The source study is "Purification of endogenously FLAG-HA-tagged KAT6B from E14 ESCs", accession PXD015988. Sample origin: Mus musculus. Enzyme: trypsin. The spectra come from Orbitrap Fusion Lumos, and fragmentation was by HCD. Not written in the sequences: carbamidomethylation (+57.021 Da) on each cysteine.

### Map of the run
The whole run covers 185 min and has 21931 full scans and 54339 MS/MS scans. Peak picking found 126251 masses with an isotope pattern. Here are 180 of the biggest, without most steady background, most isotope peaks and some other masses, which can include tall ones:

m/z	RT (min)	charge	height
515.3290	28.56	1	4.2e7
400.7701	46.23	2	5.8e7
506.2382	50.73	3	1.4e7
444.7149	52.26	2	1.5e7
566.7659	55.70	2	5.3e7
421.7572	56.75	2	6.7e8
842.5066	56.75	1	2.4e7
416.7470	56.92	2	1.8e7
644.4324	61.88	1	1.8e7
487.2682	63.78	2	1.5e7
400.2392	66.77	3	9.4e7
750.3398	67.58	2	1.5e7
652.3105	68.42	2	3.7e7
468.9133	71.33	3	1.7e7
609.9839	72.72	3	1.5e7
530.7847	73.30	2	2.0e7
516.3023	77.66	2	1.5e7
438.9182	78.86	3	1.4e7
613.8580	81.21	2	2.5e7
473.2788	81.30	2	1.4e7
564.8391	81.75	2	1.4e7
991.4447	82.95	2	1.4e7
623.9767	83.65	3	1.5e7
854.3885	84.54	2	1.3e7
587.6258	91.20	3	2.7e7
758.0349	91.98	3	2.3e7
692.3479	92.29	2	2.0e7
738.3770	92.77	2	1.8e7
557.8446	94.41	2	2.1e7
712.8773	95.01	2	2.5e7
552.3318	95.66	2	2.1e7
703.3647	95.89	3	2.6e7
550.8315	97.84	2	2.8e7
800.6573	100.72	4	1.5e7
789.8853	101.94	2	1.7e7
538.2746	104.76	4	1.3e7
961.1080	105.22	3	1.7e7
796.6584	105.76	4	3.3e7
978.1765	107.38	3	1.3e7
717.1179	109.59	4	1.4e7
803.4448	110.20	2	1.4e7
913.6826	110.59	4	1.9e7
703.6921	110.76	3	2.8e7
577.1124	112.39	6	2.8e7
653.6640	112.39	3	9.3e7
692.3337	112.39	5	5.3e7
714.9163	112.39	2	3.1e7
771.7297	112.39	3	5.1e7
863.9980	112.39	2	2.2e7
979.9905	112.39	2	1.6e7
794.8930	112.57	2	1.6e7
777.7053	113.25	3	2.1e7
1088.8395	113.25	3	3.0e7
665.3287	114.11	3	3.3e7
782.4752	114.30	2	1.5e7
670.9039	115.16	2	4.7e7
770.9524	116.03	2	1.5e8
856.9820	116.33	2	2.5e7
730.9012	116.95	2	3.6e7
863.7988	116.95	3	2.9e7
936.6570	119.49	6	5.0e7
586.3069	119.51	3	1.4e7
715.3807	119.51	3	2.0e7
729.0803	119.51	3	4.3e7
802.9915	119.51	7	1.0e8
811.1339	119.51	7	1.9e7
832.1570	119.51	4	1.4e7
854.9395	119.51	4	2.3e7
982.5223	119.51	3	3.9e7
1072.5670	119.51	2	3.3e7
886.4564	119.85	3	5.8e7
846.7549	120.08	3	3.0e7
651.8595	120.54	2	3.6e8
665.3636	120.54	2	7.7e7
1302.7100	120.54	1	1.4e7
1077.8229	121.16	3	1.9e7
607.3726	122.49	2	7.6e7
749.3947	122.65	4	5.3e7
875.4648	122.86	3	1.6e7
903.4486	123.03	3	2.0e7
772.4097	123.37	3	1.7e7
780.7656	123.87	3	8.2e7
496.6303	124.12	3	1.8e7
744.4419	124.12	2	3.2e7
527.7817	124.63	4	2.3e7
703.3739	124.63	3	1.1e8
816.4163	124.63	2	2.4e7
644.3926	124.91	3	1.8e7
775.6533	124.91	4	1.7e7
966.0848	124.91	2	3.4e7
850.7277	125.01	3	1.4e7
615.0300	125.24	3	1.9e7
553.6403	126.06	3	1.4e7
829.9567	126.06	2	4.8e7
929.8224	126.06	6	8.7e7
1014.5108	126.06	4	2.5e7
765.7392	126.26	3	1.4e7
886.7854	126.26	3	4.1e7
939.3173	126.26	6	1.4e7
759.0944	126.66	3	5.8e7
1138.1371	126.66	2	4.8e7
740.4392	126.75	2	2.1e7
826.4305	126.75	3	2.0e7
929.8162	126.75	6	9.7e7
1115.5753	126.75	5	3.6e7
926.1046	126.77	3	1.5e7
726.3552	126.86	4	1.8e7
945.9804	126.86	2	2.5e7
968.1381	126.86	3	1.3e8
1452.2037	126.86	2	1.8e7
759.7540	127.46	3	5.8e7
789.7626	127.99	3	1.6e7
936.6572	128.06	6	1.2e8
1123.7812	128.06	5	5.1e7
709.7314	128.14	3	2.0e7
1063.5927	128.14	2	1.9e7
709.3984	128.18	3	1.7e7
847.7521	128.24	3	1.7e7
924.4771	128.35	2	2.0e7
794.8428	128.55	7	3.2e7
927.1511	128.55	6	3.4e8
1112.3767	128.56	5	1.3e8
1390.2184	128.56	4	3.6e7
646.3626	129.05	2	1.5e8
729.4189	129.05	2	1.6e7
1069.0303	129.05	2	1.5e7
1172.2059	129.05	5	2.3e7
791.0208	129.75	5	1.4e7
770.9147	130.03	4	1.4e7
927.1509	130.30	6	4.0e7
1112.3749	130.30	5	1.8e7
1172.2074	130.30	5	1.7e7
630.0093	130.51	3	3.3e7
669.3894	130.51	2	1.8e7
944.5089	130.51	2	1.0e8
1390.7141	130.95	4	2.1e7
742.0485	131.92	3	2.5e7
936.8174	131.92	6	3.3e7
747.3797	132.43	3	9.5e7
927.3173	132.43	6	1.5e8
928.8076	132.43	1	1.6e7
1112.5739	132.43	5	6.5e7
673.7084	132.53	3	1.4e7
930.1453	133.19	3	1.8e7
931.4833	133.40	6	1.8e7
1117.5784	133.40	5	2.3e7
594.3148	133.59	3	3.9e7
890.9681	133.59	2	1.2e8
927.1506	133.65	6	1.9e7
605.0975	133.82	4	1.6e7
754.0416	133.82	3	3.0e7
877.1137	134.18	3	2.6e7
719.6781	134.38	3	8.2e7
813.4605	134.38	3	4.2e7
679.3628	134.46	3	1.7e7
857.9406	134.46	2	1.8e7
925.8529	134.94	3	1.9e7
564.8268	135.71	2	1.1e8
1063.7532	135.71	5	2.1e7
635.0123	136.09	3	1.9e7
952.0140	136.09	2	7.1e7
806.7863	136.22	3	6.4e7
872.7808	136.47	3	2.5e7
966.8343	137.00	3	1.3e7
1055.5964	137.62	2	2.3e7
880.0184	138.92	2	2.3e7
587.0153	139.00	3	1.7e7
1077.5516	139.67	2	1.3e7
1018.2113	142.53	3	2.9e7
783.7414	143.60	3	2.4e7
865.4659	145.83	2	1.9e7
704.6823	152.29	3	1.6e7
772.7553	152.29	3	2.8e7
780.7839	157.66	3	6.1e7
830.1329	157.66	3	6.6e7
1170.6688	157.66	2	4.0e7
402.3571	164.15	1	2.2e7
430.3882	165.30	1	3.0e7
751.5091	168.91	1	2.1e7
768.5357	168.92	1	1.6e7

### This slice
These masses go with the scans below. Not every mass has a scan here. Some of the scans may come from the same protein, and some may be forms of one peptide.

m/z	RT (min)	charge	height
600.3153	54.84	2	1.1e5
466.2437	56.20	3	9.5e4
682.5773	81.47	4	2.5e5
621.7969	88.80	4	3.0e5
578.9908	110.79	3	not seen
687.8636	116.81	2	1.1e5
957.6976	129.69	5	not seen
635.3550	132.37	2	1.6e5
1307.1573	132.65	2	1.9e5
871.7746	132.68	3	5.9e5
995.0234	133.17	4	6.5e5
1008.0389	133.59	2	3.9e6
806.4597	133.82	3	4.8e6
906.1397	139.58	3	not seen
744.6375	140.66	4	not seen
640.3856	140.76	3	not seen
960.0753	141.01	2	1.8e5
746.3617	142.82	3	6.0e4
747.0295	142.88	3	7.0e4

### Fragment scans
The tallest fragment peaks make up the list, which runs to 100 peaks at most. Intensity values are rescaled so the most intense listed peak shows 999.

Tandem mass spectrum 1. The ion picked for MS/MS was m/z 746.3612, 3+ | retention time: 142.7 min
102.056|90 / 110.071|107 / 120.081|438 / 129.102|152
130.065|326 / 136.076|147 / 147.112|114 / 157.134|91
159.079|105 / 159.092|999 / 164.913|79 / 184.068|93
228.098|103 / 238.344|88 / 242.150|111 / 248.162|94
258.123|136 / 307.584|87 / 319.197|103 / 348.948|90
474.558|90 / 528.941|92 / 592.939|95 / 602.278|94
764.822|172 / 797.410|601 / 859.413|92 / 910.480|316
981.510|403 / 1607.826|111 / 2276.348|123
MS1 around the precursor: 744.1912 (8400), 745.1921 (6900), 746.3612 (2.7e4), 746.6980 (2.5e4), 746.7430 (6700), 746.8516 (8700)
Labelled peaks: 147.11 is y1 +K, 248.16 is y2 +T, 319.20 is y3 +A, 797.41 is y7, 910.48 is y8 +I, 981.51 is y9 +A, 159.08 is b2 +GT, 129.10 is y1-H2O, 228.10 is b3-H2O, 242.15 is internal GLA, 258.12 is internal AW, 120.08 is imm F, 136.08 is imm Y, 159.09 is imm W
Potential peptides:
1. GTSTYDGFGLAWAISDYIATK - 90%

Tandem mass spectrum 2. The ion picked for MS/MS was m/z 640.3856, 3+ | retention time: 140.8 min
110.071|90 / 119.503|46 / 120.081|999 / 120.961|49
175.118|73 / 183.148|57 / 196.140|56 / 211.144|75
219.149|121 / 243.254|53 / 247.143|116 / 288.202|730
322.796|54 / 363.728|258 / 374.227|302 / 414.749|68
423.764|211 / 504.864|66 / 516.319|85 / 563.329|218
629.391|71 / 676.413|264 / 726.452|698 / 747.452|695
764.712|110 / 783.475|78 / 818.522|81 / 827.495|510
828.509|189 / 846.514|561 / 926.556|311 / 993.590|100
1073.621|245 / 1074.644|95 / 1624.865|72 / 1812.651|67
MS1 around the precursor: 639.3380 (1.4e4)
Labelled peaks: 175.12 is y1 +R, 288.20 is y2 +L, 516.32 is y4 +ID, 629.39 is y5 +L, 726.45 is y6 +P, 363.73 is y6(2+), 827.50 is y7 +T, 926.56 is y8 +V, 1073.62 is y9 +F, 563.33 is b5, 676.41 is b6 +L, 747.45 is b7 +A, 374.23 is b7(2+), 846.51 is b8 +V, 423.76 is b8(2+), 993.59 is b9 +F, 783.48 is y14-NH3(2+), 818.52 is y15-H2O(2+), 828.51 is b8-H2O, 1074.64 is b10-H2O, 183.15 is internal PL-CO, 211.14 is internal PL, 219.15 is internal VF-CO, 247.14 is internal VF, 110.07 is imm H, 120.08 is imm F
Potential peptides:
1. HQALLLAVFVTPLIDLR - 99%

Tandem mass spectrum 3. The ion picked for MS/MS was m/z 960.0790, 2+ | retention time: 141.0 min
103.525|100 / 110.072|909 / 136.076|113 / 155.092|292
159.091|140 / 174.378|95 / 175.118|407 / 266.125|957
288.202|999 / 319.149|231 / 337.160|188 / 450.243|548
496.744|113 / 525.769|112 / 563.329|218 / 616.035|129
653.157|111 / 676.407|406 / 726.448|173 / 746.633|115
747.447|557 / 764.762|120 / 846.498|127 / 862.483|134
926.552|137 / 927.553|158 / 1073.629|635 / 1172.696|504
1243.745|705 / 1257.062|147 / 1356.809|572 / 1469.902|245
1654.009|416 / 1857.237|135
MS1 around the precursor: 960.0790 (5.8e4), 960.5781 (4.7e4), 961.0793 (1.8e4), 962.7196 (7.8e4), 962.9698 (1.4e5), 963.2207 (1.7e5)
The same neutral mass as scan 2, in a different charge state and at about the same time. Shared peaks include scan 2's b5, b6, b7, y1, y2, y6, y8 and y9.
Labelled peaks: 175.12 is y1 +R, 288.20 is y2 +L, 726.45 is y6, 926.55 is y8 +VT, 1073.63 is y9 +F, 1172.70 is y10 +V, 1243.75 is y11 +A, 1356.81 is y12 +L, 1469.90 is y13 +L, 1654.01 is y15 +AL, 266.13 is b2 +HQ, 337.16 is b3 +A, 450.24 is b4 +L, 563.33 is b5 +L, 676.41 is b6 +L, 747.45 is b7 +A, 319.15 is b3-H2O, 110.07 is imm H, 927.55 is y8 iso1
Potential peptides:
1. HQALLLAVFVTPLIDLR - 99%

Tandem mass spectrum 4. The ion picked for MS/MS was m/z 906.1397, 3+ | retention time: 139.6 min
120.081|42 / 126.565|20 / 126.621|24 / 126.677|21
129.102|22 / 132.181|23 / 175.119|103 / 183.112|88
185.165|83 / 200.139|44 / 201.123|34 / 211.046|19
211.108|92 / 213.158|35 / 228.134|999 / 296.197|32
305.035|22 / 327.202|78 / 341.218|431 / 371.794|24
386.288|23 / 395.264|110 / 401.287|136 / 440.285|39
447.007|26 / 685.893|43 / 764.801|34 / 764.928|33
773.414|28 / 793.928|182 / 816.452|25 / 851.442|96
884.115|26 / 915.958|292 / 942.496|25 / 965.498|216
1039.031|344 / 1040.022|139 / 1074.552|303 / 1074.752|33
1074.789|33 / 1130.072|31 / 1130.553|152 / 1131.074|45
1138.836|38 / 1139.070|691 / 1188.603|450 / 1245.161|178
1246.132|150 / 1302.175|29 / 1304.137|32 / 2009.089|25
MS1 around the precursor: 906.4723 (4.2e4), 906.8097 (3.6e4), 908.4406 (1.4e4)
Labelled peaks: 175.12 is y1 +R, 401.29 is y3 +LL, 773.41 is y6 +QED, 685.89 is y11(2+), 793.93 is y13(2+) +SE, 851.44 is y14(2+) +D, 965.50 is y16(2+) +VE, 1039.03 is y17(2+) +F, 1074.55 is y18(2+) +A, 1139.07 is y19(2+) +E, 1188.60 is y20(2+) +V, 1302.18 is y22(2+) +NL, 228.13 is b2 +LN, 341.22 is b3 +L, 440.29 is b4 +V, 915.96 is b16(2+), 1130.07 is y19-H2O(2+), 211.11 is b2-NH3, 200.14 is a2, 183.11 is internal SL-H2O, 185.17 is internal LV-CO, 201.12 is internal SL, 213.16 is internal LV, 327.20 is internal NLV, 120.08 is imm F
Potential peptides:
1. LNLVEAFVEDSELRQSLQEDLLR - 99%

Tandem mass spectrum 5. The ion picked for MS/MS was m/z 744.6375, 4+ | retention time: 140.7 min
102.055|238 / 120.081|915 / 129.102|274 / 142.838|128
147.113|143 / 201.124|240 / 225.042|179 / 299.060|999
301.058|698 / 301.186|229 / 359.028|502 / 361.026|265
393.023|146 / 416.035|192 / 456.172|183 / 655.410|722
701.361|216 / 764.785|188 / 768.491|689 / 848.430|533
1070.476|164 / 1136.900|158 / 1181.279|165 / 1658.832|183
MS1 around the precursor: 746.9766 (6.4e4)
Labelled peaks: 147.11 is y1 +K, 301.19 is y3 +GP, 655.41 is y6 +IQI, 768.49 is y7 +L, 701.36 is b6, 848.43 is b7 +F, 129.10 is y1-H2O, 456.17 is internal PEND, 102.06 is imm E, 120.08 is imm F
Potential peptides:
1. KLGLCEFPENDQFSN(deam)LEALLIQIGPK at M+1 - 20%
2. KLGLCEFPENDQFSNLEALLIQIGPK at M+2 - 20%
3. KLGLCEFPEN(deam)DQFSNLEALLIQIGPK at M+1 - 15%
4. something unlisted - 45%
A deamidated peptide is hard to tell from a heavier isotope of the unmodified one.

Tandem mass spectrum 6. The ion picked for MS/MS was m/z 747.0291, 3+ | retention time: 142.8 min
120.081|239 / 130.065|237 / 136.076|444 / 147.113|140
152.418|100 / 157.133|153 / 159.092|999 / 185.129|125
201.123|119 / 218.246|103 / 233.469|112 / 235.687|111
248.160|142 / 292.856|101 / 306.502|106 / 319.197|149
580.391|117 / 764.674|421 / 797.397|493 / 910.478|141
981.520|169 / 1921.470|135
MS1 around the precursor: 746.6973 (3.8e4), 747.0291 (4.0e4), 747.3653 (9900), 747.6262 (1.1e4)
Labelled peaks: 147.11 is y1 +K, 248.16 is y2 +T, 319.20 is y3 +A, 797.40 is y7, 910.48 is y8 +I, 981.52 is y9 +A, 157.13 is internal LA-CO, 185.13 is internal LA, 201.12 is internal IS, 120.08 is imm F, 136.08 is imm Y, 159.09 is imm W
Potential peptides:
1. GTSTYDGFGLAWAISDYIATK at M+2 - 90%

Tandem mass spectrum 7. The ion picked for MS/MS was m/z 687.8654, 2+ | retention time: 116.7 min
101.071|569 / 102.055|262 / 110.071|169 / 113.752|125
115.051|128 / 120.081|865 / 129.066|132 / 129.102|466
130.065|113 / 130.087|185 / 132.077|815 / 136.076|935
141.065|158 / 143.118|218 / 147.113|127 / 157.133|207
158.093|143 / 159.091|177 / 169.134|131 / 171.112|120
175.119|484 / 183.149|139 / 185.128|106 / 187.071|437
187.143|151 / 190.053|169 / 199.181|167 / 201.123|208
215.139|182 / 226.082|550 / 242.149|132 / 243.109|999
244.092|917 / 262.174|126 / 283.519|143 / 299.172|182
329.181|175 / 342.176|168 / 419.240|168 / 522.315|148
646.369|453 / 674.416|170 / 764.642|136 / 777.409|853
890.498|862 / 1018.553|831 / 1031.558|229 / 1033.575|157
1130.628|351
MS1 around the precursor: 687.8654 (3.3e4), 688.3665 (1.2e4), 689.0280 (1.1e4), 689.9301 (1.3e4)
Labelled peaks: 175.12 is y1 +R, 419.24 is y3 +ML, 646.37 is y5 +NL, 777.41 is y6 +M, 890.50 is y7 +L, 1018.55 is y8 +Q, 187.07 is b2 +GE, 244.09 is b3 +G, 158.09 is y1-NH3, 226.08 is b3-H2O, 299.17 is internal GLQ, 101.07 is imm Q, 102.06 is imm E
Potential peptides:
1. GEGLQLMNLMLR - 99%

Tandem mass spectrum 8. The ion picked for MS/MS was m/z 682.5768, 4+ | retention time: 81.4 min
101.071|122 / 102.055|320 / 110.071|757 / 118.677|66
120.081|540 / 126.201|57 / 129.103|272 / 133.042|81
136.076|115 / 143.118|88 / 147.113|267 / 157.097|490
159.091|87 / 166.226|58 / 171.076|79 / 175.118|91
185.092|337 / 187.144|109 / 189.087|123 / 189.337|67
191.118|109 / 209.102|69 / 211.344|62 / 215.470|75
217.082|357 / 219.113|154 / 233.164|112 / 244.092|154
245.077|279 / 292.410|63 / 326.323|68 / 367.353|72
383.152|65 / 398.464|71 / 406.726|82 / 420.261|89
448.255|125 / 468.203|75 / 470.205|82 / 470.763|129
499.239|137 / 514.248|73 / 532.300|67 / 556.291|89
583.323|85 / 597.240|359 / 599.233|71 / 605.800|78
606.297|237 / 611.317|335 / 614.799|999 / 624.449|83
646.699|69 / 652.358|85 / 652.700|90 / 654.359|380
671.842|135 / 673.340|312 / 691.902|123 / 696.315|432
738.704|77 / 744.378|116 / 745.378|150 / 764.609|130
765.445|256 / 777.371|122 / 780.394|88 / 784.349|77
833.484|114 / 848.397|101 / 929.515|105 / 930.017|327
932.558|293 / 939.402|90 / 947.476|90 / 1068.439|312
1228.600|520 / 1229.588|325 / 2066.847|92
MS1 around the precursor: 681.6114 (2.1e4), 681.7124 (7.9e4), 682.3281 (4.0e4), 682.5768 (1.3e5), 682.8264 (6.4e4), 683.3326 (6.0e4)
Labelled peaks: 147.11 is y1 +K, 1228.60 is y10, 614.80 is y10(2+), 780.39 is y13(2+) +AFI, 209.10 is b2 +HA, 468.20 is b4 +CV, 597.24 is b5 +E, 696.32 is b6 +V, 939.40 is b8 +QD, 470.21 is b8(2+), 1068.44 is b9 +E, 129.10 is y1-H2O, 605.80 is y10-H2O(2+), 606.30 is y10-NH3(2+), 101.07 is imm Q, 102.06 is imm E, 110.07 is imm H, 120.08 is imm F, 133.04 is imm C(cam)
Potential peptides:
1. HACVEVQDEVAFIPNDVHFEKDK at M+1 - 90%

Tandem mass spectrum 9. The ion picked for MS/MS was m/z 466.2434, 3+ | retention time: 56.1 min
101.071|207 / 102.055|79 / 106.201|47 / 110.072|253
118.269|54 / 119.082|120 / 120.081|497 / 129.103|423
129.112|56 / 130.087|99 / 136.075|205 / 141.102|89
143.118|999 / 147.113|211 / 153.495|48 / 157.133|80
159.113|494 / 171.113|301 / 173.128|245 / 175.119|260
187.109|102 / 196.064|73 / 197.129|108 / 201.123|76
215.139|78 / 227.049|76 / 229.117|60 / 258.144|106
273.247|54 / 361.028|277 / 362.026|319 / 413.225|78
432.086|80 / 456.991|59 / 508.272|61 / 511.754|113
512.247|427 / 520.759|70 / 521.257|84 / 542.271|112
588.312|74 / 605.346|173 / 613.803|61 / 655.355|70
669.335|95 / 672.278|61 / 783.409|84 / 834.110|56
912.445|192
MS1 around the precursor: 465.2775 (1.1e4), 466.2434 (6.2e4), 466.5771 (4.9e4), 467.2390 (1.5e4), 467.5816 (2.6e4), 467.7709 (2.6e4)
Labelled peaks: 175.12 is y1 +R, 413.23 is y3 +HT, 542.27 is y4 +E, 655.36 is y5 +L, 783.41 is y6 +Q, 912.45 is y7 +E, 520.76 is y8(2+) +Q, 613.80 is y10(2+) +SV, 171.11 is b2 +GL, 258.14 is b3 +S, 511.75 is y8-H2O(2+), 512.25 is y8-NH3(2+), 143.12 is a2, 101.07 is imm Q, 102.06 is imm E, 110.07 is imm H, 129.11 is imm R, 521.26 is y8(2+) iso1
Potential peptides:
1. GLSVQEQLEHTR - 99%

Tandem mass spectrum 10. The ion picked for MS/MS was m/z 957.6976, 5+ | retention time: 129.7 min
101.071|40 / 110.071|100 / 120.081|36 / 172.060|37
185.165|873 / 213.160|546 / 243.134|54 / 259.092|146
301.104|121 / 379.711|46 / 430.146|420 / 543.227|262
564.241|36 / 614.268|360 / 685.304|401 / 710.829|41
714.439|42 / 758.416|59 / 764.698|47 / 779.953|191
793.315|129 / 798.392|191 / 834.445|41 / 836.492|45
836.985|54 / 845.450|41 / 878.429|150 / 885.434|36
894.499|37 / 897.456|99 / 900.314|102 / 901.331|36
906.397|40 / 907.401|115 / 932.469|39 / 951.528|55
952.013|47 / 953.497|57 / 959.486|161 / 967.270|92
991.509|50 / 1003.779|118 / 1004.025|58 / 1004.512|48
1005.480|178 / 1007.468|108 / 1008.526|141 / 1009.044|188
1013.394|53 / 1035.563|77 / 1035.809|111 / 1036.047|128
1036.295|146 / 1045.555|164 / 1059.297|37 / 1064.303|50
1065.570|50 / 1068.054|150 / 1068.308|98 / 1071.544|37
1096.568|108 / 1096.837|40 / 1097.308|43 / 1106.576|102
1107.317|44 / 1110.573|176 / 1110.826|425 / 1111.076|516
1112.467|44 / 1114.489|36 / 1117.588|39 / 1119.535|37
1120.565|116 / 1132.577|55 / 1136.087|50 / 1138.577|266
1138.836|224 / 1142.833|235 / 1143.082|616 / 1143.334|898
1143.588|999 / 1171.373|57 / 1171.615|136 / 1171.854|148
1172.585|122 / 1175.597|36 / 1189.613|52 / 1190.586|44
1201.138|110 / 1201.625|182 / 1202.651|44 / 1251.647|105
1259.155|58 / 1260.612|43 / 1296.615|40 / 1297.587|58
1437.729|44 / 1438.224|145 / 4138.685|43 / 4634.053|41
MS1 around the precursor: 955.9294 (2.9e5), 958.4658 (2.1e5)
Labelled peaks: no assignments
Potential peptides: unidentified

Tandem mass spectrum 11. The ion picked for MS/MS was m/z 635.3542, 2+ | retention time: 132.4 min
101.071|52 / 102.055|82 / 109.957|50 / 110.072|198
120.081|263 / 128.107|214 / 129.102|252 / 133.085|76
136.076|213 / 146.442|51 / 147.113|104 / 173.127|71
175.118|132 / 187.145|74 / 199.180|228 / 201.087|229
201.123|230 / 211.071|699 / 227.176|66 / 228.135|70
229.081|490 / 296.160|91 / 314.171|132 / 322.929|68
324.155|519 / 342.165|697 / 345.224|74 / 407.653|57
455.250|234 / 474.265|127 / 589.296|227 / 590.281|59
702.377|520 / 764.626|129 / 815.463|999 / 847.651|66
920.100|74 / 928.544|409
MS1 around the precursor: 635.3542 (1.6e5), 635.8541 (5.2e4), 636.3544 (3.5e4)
Labelled peaks: 175.12 is y1 +R, 345.22 is y3 +LG, 474.27 is y4 +E, 589.30 is y5 +D, 702.38 is y6 +I, 815.46 is y7 +I, 928.54 is y8 +I, 229.08 is b2 +(+26)-DS, 342.17 is b3 +L, 455.25 is b4 +I, 211.07 is b2-H2O, 324.16 is b3-H2O, 201.09 is a2, 314.17 is a3, 173.13 is internal SL-CO, 199.18 is internal LI-CO, 201.12 is internal SL, 227.18 is internal LI, 102.06 is imm E
Potential peptides:
1. (+26)-DSLIIIDELGR - 85%
2. something unlisted - 15%

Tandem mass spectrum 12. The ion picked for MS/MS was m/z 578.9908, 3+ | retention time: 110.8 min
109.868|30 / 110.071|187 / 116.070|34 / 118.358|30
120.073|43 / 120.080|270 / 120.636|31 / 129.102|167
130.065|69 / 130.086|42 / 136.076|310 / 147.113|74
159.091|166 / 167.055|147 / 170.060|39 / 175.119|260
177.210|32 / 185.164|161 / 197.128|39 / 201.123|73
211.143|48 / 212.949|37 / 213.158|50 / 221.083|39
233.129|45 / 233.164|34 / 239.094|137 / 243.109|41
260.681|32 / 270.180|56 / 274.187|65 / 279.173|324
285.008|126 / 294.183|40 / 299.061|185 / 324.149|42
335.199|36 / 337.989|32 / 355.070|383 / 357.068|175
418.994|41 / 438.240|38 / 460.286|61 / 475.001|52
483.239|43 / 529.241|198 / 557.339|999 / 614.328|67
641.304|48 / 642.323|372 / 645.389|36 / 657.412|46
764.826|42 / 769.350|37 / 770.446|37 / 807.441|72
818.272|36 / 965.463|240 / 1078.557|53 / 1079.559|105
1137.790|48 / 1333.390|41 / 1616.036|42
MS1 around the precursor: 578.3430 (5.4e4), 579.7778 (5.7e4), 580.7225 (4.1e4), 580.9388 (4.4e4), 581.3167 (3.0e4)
Labelled peaks: no assignments
Potential peptides: unassigned

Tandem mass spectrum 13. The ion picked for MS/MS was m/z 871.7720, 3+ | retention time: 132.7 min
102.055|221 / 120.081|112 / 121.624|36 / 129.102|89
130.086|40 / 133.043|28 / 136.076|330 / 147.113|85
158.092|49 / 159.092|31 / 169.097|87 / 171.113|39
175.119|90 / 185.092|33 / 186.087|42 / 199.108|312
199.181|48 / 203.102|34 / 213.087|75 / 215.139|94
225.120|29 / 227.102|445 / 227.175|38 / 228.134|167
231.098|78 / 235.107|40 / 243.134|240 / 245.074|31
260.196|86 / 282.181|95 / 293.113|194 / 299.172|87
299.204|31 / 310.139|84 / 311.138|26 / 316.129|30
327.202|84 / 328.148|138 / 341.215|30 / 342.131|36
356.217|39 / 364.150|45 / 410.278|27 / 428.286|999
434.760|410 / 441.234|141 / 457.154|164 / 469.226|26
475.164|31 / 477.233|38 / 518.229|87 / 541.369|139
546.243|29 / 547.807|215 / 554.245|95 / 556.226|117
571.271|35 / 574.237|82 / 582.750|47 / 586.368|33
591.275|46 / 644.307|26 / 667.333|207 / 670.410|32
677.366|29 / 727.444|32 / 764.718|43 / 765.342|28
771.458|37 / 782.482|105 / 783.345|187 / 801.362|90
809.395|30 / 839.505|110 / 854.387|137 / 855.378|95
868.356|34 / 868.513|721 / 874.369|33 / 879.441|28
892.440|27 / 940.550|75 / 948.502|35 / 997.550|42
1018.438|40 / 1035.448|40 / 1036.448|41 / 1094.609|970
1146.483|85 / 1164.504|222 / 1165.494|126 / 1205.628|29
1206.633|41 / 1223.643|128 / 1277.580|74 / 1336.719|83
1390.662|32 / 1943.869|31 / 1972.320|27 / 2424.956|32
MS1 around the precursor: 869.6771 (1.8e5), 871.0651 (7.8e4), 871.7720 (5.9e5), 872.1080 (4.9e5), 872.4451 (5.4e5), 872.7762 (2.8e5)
Labelled peaks: 147.11 is y1 +K, 260.20 is y2 +L, 428.29 is y4 +PA, 541.37 is y5 +I, 670.41 is y6 +E, 771.46 is y7 +T, 868.51 is y8 +P, 434.76 is y8(2+), 997.55 is y9 +E, 1094.61 is y10 +P, 547.81 is y10(2+), 1223.64 is y11 +E, 1336.72 is y12 +L, 231.10 is b2 +ET, 475.16 is b4 +ED, 574.24 is b5 +V, 801.36 is b7 +NL, 1035.45 is b9 +AY, 1164.50 is b10 +E, 1277.58 is b11 +I, 1390.66 is b12 +L, 129.10 is y1-H2O, 130.09 is y1-NH3, 410.28 is y4-H2O, 327.20 is y6-NH3(2+), 1205.63 is y11-H2O, 1206.63 is y11-NH3, 213.09 is b2-H2O, 342.13 is b3-H2O, 457.15 is b4-H2O, 556.23 is b5-H2O, 783.35 is b7-H2O, 854.39 is b8-H2O, 855.38 is b8-NH3, 1018.44 is b9-NH3, 1146.48 is b10-H2O, 102.06 is a1, 203.10 is a2, 169.10 is internal PA, 171.11 is internal PT-CO, 199.11 is internal PT, 199.18 is internal IL-CO, 215.14 is internal EI-CO, 227.10 is internal EP, 227.18 is internal IL, 228.13 is internal NL, 235.11 is internal AY, 243.13 is internal EI, 245.07 is internal ED, 282.18 is internal IPA, 293.11 is internal YE, 299.17 is internal NLA, 310.14 is internal EPT-H2O, 328.15 is internal EPT, 356.22 is internal EIL, 364.15 is internal AYE, 441.23 is internal PTEI, 469.23 is internal LEPE, 477.23 is internal LAYE, 554.25 is internal PEPTE, 667.33 is internal PEPTEI, 136.08 is imm Y, 1036.45 is b9 iso1
Potential peptides:
1. ETEDVNLAYEILEPEPTEIPALK - 99%

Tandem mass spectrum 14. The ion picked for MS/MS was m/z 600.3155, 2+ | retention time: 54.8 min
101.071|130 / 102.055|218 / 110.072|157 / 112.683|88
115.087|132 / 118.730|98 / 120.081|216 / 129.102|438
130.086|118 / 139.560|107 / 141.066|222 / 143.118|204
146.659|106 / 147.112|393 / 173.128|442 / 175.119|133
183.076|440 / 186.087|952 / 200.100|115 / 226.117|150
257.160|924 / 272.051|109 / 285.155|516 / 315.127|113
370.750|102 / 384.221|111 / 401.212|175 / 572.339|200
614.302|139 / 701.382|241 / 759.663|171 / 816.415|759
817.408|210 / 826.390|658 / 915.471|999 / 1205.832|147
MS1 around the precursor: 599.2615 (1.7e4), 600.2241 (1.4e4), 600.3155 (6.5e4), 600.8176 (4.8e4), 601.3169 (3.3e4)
Labelled peaks: 147.11 is y1 +K, 572.34 is y6, 701.38 is y7 +E, 816.42 is y8 +D, 915.47 is y9 +V, 186.09 is b3 +GGA, 285.16 is b4 +V, 384.22 is b5 +V, 129.10 is y1-H2O, 130.09 is y1-NH3, 257.16 is a4, 102.06 is imm E
Potential peptides:
1. GGAVVDEGPTGIK - 99%

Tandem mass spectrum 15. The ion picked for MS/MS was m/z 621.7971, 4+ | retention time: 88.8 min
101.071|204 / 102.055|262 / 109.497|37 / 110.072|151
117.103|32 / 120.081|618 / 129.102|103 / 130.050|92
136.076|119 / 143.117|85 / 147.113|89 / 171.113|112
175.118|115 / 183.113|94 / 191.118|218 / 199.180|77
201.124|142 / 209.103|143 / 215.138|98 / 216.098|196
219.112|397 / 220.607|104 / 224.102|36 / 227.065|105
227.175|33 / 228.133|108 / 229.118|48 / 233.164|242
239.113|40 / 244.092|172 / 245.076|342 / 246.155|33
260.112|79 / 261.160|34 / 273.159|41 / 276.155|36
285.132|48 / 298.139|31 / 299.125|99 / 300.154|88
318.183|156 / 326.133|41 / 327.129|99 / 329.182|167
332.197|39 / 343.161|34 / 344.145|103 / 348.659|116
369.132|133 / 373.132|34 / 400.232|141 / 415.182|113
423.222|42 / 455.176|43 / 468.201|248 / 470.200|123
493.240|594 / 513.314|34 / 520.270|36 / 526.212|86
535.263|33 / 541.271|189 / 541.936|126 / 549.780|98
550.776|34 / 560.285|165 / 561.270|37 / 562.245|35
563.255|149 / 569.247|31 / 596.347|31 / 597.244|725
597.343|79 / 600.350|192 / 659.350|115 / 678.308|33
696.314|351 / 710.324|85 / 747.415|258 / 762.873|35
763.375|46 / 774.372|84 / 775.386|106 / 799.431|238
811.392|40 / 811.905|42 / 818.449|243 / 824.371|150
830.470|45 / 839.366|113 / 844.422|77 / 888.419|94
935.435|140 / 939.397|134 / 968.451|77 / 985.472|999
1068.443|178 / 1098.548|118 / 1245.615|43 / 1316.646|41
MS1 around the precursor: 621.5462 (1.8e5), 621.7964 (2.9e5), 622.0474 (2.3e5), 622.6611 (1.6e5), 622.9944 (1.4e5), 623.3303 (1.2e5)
Labelled peaks: 147.11 is y1 +K, 276.16 is y2 +E, 423.22 is y3 +F, 560.29 is y4 +H, 659.35 is y5 +V, 774.37 is y6 +D, 888.42 is y7 +N, 985.47 is y8 +P, 493.24 is y8(2+), 1098.55 is y9 +I, 549.78 is y9(2+), 1245.62 is y10 +F, 1316.65 is y11 +A, 209.10 is b2 +HA, 369.13 is b3 +C, 468.20 is b4 +V, 597.24 is b5 +E, 299.13 is b5(2+), 696.31 is b6 +V, 348.66 is b6(2+), 824.37 is b7 +Q, 939.40 is b8 +D, 470.20 is b8(2+), 1068.44 is b9 +E, 129.10 is y1-H2O, 968.45 is y8-NH3, 541.27 is y9-NH3(2+), 678.31 is b6-H2O, 526.21 is b9-NH3(2+), 569.25 is a5, 143.12 is internal VA-CO, 171.11 is internal VA, 191.12 is internal AF-CO, 201.12 is internal VE-CO, 216.10 is internal QD-CO, 219.11 is internal AF, 227.07 is internal DE-H2O, 228.13 is internal VQ, 229.12 is internal VE, 233.16 is internal FI-CO, 244.09 is internal QD, 245.08 is internal DE, 261.16 is internal FI, 285.13 is internal HF, 300.15 is internal EVA, 318.18 is internal VAF, 326.13 is internal DEV-H2O, 327.13 is internal PND, 332.20 is internal AFI, 343.16 is internal VQD, 344.15 is internal DEV, 373.13 is internal QDE, 415.18 is internal DEVA, 563.26 is internal PNDVH, 710.32 is internal PNDVHF, 101.07 is imm Q, 102.06 is imm E, 110.07 is imm H, 120.08 is imm F
Potential peptides:
1. HACVEVQDEVAFIPNDVHFEK at M+1 - 99%

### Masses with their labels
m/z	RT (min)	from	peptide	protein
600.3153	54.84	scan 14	GGAVVDEGPTGIK	Slc16a3
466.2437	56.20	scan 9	GLSVQEQLEHTR	Chd2
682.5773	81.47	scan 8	HACVEVQDEVAFIPNDVHFEKDK at M+1	Msh2
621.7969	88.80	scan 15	HACVEVQDEVAFIPNDVHFEK at M+1	Msh2
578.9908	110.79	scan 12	unlabelled	-
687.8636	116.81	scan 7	GEGLQLMNLMLR	Ctnnbl1
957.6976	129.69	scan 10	unlabelled	-
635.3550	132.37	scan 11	(+26)-DSLIIIDELGR	Msh2
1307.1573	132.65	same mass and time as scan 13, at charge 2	ETEDVNLAYEILEPEPTEIPALK	Gtf2e1
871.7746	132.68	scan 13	ETEDVNLAYEILEPEPTEIPALK	Gtf2e1
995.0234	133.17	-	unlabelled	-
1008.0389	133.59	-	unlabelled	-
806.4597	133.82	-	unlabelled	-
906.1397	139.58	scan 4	LNLVEAFVEDSELRQSLQEDLLR	Msh2
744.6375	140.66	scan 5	KLGLCEFPENDQFSN(deam)LEALLIQIGPK at M+1 (only a guess)	Msh2, if the peptide is right
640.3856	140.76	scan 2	HQALLLAVFVTPLIDLR	Msh2
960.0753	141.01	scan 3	HQALLLAVFVTPLIDLR	Msh2
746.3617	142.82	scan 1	GTSTYDGFGLAWAISDYIATK	Msh2
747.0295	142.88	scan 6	GTSTYDGFGLAWAISDYIATK at M+2	Msh2

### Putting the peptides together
- Scans 1, 2, 3, 4, 6, 8, 11 and 15: 6 peptides of DNA mismatch repair protein Msh2 (Msh2, P43247). These scans cover residues 360-382, 428-444, 639-661 and 742-773 of its 935 residues. Scan 5 may belong here too.